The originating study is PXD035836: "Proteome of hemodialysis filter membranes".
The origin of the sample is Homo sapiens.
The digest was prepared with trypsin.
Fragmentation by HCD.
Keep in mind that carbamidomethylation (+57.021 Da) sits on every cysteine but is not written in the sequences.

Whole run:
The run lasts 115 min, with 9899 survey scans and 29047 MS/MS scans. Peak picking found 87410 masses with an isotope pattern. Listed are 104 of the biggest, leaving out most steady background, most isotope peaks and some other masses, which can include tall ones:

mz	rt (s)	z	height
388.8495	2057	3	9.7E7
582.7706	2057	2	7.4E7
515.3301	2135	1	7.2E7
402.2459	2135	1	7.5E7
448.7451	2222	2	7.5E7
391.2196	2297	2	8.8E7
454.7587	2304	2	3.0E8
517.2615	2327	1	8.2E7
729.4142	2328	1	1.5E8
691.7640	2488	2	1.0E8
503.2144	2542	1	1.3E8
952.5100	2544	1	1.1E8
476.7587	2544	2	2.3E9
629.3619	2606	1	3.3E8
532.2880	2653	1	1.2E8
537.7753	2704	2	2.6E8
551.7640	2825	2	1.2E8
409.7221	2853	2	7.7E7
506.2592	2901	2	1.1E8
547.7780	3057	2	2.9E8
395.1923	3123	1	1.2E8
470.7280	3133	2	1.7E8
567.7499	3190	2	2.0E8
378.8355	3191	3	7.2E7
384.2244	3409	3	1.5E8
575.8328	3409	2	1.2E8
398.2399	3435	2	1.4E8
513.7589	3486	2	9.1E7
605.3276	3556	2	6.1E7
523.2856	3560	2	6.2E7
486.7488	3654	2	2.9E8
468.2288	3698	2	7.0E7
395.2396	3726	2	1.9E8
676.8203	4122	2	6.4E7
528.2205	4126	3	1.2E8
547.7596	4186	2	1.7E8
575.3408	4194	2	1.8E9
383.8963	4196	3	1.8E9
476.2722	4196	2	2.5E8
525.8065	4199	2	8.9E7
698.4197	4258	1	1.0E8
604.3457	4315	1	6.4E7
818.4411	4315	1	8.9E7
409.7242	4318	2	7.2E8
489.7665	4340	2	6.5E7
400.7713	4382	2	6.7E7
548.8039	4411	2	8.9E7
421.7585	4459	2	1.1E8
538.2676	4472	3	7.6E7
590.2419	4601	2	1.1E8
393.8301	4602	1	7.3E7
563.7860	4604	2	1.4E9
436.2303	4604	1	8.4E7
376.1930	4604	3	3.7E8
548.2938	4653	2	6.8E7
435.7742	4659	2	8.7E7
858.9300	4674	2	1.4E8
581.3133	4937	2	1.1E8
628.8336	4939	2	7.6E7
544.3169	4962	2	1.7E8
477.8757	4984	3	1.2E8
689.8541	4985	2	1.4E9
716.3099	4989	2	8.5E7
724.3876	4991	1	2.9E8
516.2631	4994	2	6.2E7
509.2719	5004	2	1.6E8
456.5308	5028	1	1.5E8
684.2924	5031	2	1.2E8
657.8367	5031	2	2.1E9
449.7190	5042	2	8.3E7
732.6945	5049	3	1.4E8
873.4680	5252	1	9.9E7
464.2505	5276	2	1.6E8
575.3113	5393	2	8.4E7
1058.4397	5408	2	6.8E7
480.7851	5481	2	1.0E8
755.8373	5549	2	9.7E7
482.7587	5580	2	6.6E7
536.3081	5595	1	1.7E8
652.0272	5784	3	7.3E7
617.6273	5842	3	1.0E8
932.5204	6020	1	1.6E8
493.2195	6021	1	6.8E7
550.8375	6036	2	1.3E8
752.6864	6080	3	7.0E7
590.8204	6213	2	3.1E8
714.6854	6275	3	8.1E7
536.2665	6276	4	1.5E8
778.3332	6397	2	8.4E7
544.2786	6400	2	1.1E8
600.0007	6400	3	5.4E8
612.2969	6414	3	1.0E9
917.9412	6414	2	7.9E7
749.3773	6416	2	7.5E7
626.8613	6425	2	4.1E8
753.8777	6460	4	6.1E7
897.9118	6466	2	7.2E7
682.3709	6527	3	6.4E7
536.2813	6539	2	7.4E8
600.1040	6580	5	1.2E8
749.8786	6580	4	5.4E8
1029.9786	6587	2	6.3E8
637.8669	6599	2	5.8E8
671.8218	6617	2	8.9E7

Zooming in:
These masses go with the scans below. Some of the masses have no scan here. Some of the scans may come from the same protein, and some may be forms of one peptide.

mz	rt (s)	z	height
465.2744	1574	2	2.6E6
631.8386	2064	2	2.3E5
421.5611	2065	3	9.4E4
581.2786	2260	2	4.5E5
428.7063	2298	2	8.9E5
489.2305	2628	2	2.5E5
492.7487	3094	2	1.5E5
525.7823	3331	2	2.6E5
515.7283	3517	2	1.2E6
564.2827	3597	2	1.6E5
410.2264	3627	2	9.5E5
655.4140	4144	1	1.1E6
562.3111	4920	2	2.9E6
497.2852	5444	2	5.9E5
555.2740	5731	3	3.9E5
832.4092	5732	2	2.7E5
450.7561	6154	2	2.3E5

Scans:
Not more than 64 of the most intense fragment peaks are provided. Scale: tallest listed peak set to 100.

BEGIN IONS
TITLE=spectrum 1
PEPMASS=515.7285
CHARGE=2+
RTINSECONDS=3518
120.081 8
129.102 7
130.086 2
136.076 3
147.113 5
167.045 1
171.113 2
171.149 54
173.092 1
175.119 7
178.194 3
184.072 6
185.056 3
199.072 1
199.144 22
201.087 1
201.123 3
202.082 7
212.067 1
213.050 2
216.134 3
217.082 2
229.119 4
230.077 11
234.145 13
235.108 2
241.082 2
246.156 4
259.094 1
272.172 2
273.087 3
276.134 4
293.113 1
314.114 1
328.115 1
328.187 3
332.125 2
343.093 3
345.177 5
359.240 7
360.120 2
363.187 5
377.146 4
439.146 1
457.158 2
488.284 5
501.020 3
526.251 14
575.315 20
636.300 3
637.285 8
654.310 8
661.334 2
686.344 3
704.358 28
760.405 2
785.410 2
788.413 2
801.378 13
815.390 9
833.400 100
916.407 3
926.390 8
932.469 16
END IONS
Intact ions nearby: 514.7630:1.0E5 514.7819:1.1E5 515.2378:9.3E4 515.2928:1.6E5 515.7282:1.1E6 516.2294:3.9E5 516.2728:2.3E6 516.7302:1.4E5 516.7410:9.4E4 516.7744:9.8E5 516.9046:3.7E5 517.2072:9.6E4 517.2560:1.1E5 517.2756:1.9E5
Ranked matches: {"NDFQYESK": "99%"}
Protein: 14-3-3 protein eta (YWHAH, Q04917)
What each peak is: 120.081 (imm(F)); 129.102 (y1-18); 130.086 (y1-17); 136.076 (imm(Y)); 147.113 (y1); 202.082 (a2); 212.067 (b2-18); 213.050 (b2-17); 216.134 (y2-18); 230.077 (b2); 234.145 (y2); 345.177 (y3-18); 360.120 (b3-17); 363.187 (y3); 377.146 (b3); 526.251 (y4); 636.300 (y5-18); 637.285 (y5-17); 654.310 (y5); 801.378 (y6); 916.407 (y7)

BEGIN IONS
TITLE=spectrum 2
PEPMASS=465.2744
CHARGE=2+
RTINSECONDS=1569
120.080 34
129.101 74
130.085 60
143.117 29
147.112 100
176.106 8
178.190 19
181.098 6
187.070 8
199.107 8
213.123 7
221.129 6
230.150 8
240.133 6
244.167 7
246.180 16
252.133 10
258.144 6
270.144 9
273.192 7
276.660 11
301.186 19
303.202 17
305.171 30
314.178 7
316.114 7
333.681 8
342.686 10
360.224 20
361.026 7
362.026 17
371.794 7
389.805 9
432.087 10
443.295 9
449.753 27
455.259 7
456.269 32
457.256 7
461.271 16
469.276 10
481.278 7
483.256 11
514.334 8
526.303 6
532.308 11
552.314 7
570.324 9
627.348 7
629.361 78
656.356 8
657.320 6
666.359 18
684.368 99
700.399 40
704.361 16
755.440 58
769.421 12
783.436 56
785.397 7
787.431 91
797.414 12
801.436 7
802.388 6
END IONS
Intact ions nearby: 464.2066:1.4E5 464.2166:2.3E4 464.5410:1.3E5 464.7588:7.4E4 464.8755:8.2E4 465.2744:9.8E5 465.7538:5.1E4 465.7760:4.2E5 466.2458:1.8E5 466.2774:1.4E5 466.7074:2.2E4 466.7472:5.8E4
Ranked matches: {"KPKESNVK": "35%"}
What each peak is: 129.101 (y1-18); 130.085 (y1-17); 147.112 (y1); 246.180 (y2); 276.660 (b5-18(2+)); 333.681 (b6-18(2+)); 342.686 (b6(2+)); 360.224 (y3); 456.269 (prec-18(2+)); 552.314 (b5-18); 570.324 (b5); 666.359 (b6-18); 684.368 (b6); 755.440 (a7); 783.436 (b7); 801.436 (y7)

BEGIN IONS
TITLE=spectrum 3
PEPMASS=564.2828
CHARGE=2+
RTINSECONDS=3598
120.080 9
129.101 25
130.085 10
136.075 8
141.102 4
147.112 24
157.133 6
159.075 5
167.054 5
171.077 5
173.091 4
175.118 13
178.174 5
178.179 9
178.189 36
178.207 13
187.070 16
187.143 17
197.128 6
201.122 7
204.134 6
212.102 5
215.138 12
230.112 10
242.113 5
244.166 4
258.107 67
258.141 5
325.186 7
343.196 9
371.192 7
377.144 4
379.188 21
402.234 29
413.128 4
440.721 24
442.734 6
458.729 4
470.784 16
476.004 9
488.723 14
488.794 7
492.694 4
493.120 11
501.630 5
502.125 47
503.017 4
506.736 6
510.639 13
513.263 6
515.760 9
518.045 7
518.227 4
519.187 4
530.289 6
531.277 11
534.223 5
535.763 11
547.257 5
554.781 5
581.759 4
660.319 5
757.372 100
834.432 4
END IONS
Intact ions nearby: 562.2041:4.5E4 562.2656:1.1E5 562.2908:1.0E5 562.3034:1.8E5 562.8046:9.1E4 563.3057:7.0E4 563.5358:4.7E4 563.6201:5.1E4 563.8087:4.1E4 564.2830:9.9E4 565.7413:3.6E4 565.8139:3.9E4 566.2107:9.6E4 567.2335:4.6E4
Ranked matches: {"ADALPEEPSAK": "99%"}
Protein: Ubiquitin carboxyl-terminal hydrolase 14 (USP14, P54578)
What each peak is: 129.101 (y1-18); 130.085 (y1-17); 147.112 (y1); 159.075 (a2); 187.070 (b2); 201.122 (y2-17); 230.112 (a3); 258.107 (b3); 343.196 (a4); 371.192 (b4); 379.188 (y7(2+)); 402.234 (y4); 513.263 (y5-18); 531.277 (y5); 660.319 (y6); 757.372 (y7)

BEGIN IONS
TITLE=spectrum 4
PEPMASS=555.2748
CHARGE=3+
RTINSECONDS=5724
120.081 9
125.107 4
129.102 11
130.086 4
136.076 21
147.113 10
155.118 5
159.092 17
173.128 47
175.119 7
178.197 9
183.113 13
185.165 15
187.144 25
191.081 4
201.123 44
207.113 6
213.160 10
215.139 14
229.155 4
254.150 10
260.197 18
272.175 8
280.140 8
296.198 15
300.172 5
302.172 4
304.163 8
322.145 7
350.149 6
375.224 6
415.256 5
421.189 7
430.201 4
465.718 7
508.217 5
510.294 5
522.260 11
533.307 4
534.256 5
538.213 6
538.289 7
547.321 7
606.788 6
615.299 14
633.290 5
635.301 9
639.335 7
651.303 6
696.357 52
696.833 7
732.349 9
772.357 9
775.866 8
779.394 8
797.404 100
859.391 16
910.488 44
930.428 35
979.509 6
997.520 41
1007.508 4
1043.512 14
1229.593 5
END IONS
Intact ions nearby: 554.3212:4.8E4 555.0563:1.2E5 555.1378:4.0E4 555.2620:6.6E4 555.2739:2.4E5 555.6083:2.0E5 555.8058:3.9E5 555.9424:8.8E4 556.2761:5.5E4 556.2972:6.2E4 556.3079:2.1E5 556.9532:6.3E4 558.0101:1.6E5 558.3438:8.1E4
Ranked matches: {"LSAYWIASHTTEER": "99%"}
Protein: Complement C4-B (C4B, P0C0L5) (or a close relative)
What each peak is: 136.076 (imm(Y)); 159.092 (imm(W)); 173.128 (a2); 175.119 (y1); 183.113 (b2-18); 201.123 (b2); 254.150 (b3-18); 304.163 (y2); 421.189 (y7-18(2+)); 430.201 (y7(2+)); 465.718 (y8(2+)); 508.217 (int(SAYW)); 522.260 (y9(2+)); 534.256 (y4); 606.788 (y10-17(2+)); 615.299 (y10(2+)); 635.301 (y5); 696.833 (y11(2+)); 732.349 (y12(2+)); 772.357 (y6); 775.866 (y13(2+)); 859.391 (y7); 930.428 (y8); 1043.512 (y9); 1229.593 (y10)

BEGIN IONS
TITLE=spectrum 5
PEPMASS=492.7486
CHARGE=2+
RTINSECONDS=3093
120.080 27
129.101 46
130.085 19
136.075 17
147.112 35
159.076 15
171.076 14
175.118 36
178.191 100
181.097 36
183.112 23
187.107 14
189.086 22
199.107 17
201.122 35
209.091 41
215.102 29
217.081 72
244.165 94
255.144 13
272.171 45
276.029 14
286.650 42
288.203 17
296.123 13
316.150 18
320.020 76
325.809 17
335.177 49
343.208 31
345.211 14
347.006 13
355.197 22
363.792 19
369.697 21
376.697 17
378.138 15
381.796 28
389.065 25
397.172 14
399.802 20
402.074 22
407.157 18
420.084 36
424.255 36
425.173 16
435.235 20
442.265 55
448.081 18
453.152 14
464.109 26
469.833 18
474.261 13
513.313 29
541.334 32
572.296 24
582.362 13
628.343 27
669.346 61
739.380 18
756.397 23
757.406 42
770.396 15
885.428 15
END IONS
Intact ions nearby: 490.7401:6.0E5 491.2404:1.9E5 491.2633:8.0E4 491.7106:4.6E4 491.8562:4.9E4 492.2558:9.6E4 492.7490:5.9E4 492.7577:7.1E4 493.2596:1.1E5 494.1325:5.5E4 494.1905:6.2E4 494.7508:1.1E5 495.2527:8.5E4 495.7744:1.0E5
Ranked matches: {"VDTPHYPR": "99%"}
Protein: Protein kinase C delta type (PRKCD, Q05655)
What each peak is: 136.075 (imm(Y)); 175.118 (y1); 187.107 (a2); 215.102 (b2); 255.144 (y2-17); 272.171 (y2); 286.650 (y4(2+)); 316.150 (b3); 335.177 (y5(2+)); 376.697 (y6-18(2+)); 435.235 (y3); 572.296 (y4); 669.346 (y5); 770.396 (y6); 885.428 (y7)

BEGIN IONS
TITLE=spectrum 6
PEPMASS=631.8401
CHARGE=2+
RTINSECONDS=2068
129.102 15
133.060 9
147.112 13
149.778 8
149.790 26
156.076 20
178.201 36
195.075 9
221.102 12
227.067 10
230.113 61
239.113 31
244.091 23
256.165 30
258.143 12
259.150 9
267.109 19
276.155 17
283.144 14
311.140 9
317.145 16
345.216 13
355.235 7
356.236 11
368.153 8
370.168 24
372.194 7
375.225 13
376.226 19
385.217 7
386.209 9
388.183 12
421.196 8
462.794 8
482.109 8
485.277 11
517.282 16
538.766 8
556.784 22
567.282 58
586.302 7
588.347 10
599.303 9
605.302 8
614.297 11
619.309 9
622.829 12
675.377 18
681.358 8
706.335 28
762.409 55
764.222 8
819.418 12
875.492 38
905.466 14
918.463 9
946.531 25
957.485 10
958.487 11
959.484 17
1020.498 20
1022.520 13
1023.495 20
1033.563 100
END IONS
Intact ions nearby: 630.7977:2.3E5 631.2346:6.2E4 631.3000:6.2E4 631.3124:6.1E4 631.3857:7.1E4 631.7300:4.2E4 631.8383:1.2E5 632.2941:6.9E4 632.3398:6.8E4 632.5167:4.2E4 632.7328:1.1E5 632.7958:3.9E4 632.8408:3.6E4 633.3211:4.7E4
Ranked matches: {"TQSALSSSRPTK": "99%"}
Protein: Coatomer subunit beta (COPB1, P53618)
What each peak is: 129.102 (y1-18); 147.112 (y1); 230.113 (b2); 317.145 (b3); 345.216 (y3); 370.168 (b4-18); 388.183 (b4); 517.282 (y10(2+)); 588.347 (y5); 622.829 (prec-18(2+)); 675.377 (y6); 762.409 (y7); 875.492 (y8); 918.463 (b9); 946.531 (y9); 1033.563 (y10)

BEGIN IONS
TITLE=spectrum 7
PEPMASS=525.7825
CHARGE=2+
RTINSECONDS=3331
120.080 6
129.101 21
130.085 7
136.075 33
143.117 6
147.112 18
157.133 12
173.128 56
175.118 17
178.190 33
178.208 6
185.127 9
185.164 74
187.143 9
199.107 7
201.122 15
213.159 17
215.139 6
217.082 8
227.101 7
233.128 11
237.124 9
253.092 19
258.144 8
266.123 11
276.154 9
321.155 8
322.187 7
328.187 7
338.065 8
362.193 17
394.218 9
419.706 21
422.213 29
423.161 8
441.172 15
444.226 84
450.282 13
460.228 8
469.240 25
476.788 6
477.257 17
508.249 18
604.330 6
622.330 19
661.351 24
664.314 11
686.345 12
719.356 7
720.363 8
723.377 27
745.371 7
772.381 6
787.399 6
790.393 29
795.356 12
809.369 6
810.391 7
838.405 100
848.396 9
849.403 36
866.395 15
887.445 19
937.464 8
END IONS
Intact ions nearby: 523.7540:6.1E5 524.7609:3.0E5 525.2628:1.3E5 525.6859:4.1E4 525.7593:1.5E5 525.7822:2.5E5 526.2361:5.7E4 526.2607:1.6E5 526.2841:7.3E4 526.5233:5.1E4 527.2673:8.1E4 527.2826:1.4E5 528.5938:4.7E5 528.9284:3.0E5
Ranked matches: {"LVDTGDKFR": "95%"}
Protein: Spectrin beta chain, non-erythrocytic 1 (SPTBN1, Q01082)
What each peak is: 120.080 (imm(F)); 175.118 (y1); 185.164 (a2); 213.159 (b2); 322.187 (y2); 328.187 (b3); 362.193 (y6(2+)); 419.706 (y7(2+)); 450.282 (y3); 469.240 (y8(2+)); 622.330 (y5); 723.377 (y6); 838.405 (y7); 937.464 (y8)

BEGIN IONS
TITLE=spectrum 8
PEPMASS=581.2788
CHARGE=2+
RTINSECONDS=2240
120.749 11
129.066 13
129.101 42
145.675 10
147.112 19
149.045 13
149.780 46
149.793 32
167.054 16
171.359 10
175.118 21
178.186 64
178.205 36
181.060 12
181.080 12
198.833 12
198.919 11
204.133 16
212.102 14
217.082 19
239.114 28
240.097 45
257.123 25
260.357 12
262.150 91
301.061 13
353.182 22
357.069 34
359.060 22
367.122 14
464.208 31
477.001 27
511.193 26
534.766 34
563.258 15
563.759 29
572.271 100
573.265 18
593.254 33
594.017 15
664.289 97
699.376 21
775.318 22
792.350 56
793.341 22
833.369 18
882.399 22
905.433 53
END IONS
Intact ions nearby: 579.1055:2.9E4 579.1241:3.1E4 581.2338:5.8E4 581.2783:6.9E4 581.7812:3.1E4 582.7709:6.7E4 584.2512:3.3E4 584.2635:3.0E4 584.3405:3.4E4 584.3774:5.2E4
Ranked matches: {"QQLQAESDSR": "99%"}
Protein: Ras-related protein Rab-44 (RAB44, Q7Z6P3)
What each peak is: 175.118 (y1); 217.082 (int(ES)); 239.114 (b2-18); 240.097 (b2-17); 257.123 (b2); 262.150 (y2); 353.182 (b3-17); 464.208 (y4); 572.271 (prec-18(2+)); 593.254 (y5); 664.289 (y6); 775.318 (y7-17); 792.350 (y7); 882.399 (b8-18); 905.433 (y8)

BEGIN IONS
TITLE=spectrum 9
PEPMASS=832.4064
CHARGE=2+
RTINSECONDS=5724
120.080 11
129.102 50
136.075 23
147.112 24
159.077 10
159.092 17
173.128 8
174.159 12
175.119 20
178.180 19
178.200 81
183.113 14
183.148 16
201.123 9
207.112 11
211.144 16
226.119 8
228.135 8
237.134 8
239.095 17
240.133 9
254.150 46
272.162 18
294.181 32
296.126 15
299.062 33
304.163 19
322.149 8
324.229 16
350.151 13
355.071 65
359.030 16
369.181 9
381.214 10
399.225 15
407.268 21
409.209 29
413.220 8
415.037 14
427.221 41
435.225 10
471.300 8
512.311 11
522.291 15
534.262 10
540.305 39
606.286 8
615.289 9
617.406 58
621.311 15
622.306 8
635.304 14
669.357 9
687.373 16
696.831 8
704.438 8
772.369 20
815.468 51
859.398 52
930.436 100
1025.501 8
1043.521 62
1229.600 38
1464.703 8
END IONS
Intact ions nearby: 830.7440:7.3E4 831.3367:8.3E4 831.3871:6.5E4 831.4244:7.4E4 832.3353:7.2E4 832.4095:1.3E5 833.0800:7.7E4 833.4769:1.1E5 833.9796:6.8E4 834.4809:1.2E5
Same neutral mass as scan 4, at another charge and at about the same time. Recurring here: that scan's y5, y6, y7, y8, y9, y10, y10(2+) and y11(2+).
Ranked matches: {"LSAYWIASHTTEER": "99%"}
Protein: Complement C4-B (C4B, P0C0L5) (or a close relative)
What each peak is: 136.075 (imm(Y)); 159.092 (imm(W)); 173.128 (a2); 175.119 (y1); 183.113 (b2-18); 201.123 (b2); 254.150 (b3-18); 272.162 (b3); 304.163 (y2); 435.225 (b4); 534.262 (y4); 606.286 (y10-18(2+)); 615.289 (y10(2+)); 621.311 (b5); 635.304 (y5); 696.831 (y11(2+)); 772.369 (y6); 859.398 (y7); 930.436 (y8); 1025.501 (y9-18); 1043.521 (y9); 1229.600 (y10)

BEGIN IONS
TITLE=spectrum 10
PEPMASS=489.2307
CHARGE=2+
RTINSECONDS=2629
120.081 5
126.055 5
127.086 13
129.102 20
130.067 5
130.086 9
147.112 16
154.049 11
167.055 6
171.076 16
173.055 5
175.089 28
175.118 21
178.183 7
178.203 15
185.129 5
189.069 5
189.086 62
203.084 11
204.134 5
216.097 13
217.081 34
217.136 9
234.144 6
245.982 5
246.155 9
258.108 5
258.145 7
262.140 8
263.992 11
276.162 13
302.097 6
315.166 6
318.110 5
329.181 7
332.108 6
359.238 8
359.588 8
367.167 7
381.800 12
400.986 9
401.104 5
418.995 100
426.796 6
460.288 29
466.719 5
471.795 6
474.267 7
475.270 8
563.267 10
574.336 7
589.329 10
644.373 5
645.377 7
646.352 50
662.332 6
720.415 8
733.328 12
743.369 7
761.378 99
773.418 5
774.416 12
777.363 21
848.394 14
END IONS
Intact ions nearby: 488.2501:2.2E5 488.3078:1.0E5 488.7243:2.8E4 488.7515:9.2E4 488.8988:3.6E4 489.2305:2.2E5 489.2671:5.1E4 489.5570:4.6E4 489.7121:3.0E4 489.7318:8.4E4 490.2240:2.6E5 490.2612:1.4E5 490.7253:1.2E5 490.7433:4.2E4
Ranked matches: {"SEDGETLAR": "99%"}
Protein: Ras-related protein Rab-37 (RAB37, Q96AX2)
What each peak is: 175.118 (y1); 189.086 (a2); 217.081 (b2); 246.155 (y2); 302.097 (int(EDG)); 315.166 (y6-17(2+)); 332.108 (b3); 359.238 (y3); 460.288 (y4); 589.329 (y5); 646.352 (y6); 743.369 (y7-18); 761.378 (y7)
Apparently also in the isolation window: MADVSAEEK/2 at m/z 490.22, with 147.112 (y1); 203.084 (b2); 318.110 (b3); 563.267 (y5); 662.332 (y6); 777.363 (y7); 848.394 (y8)

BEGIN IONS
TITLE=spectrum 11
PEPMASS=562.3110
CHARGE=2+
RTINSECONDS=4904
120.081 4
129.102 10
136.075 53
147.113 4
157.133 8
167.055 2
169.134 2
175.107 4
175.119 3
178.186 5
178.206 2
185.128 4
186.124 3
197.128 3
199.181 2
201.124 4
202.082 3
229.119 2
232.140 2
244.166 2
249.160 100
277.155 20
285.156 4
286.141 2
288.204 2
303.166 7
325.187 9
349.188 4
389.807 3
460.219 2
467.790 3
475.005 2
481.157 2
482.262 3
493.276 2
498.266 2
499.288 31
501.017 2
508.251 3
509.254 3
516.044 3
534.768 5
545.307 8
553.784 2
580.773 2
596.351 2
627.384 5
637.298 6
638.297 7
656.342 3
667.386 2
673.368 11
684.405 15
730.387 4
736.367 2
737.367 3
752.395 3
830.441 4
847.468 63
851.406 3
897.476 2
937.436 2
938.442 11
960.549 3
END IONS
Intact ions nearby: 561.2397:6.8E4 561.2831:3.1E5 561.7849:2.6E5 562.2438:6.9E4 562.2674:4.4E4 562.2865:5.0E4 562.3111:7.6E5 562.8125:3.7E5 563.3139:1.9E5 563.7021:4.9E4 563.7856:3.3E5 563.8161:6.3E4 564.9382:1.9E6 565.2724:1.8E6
Ranked matches: {"YIYGKPVQGV": "99%"}
Protein: Complement C4-B (C4B, P0C0L5) (or a close relative)
What each peak is: 136.075 (imm(Y)); 169.134 (int(PV-28)); 175.107 (y2); 186.124 (int(GK)); 197.128 (int(PV)); 249.160 (a2); 277.155 (b2); 285.156 (y3-18); 286.141 (y3-17); 303.166 (y3); 325.187 (int(PVQ)); 349.188 (int(YGK)); 482.262 (y5-17); 499.288 (y5); 627.384 (y6); 684.405 (y7); 830.441 (y8-17); 847.468 (y8); 960.549 (y9)

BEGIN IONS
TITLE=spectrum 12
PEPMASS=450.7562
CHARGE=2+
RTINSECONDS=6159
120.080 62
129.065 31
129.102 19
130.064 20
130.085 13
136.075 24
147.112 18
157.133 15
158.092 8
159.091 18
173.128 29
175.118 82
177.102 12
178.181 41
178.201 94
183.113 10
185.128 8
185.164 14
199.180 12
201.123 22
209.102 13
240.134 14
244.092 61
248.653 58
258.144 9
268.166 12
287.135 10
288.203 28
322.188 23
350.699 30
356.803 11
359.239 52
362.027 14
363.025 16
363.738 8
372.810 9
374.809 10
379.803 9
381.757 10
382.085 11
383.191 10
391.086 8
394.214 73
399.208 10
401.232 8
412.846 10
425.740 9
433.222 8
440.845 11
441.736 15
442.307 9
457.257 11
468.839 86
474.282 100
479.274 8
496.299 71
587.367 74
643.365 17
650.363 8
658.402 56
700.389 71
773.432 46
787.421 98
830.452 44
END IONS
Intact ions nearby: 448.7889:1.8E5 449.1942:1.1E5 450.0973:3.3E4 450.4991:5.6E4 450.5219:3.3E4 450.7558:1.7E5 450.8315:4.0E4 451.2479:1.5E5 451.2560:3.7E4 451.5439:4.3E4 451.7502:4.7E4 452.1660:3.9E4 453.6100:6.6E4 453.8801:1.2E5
Ranked matches: {"LSGFHALR": "99%"}
Protein: Complement C4-B (C4B, P0C0L5) (or a close relative)
What each peak is: 120.080 (imm(F)); 157.133 (int(AL-28)); 158.092 (y1-17); 173.128 (a2); 175.118 (y1); 183.113 (b2-18); 185.128 (int(AL)); 201.123 (b2); 209.102 (int(HA)); 240.134 (b3-18); 248.653 (y4(2+)); 258.144 (b3); 288.203 (y2); 322.188 (y5(2+)); 350.699 (y6(2+)); 359.239 (y3); 394.214 (y7(2+)); 479.274 (y4-17); 496.299 (y4); 643.365 (y5); 700.389 (y6); 787.421 (y7)

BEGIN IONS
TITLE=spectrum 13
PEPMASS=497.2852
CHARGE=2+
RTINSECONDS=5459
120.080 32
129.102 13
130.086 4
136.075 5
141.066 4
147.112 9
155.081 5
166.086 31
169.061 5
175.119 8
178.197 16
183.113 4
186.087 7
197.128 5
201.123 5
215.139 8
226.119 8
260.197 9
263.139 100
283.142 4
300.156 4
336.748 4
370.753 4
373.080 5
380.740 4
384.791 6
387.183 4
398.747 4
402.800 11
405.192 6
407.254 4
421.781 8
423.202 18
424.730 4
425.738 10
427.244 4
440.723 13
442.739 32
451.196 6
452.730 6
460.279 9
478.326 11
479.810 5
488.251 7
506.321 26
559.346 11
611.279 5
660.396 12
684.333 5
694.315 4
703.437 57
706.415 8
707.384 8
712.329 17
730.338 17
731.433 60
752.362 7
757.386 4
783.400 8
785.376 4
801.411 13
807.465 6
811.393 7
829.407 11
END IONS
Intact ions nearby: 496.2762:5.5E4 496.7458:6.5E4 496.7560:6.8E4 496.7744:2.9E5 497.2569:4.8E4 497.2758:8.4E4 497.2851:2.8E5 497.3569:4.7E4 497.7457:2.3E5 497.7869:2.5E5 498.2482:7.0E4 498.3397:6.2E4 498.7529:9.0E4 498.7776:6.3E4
Ranked matches: {"RHLVPGAPF": "95%"}
Protein: Complement C4-B (C4B, P0C0L5) (or a close relative)
What each peak is: 120.080 (imm(F)); 166.086 (y1); 226.119 (int(PGA)); 263.139 (y2); 407.254 (b3); 478.326 (a4); 488.251 (y5); 506.321 (b4); 660.396 (b6); 703.437 (a7); 731.433 (b7)

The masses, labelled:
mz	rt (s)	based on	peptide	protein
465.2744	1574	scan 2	KPKESNVK (only a guess)	-
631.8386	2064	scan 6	TQSALSSSRPTK	COPB1
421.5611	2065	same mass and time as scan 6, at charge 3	TQSALSSSRPTK	COPB1
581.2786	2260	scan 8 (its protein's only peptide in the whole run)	QQLQAESDSR	RAB44 (rests on one peptide)
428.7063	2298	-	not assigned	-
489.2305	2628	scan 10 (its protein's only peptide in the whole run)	SEDGETLAR	RAB37 (rests on one peptide)
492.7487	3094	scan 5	VDTPHYPR	PRKCD
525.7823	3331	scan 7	LVDTGDKFR	SPTBN1
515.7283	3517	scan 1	NDFQYESK	YWHAH
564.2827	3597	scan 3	ADALPEEPSAK	USP14
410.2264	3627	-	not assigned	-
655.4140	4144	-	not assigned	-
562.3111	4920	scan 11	YIYGKPVQGV	C4B (or a close relative)
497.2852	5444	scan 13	RHLVPGAPF	C4B (or a close relative)
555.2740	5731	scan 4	LSAYWIASHTTEER	C4B (or a close relative)
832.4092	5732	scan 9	LSAYWIASHTTEER	C4B (or a close relative)
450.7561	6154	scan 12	LSGFHALR	C4B (or a close relative)

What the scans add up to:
- Scans 4, 9, 11, 12 and 13: 4 peptides of Complement C4-B (C4B, P0C0L5). These scans cover residues 270-279, 376-384, 1312-1325 and 1491-1498 of its 1744 residues. Each could also come from a close relative.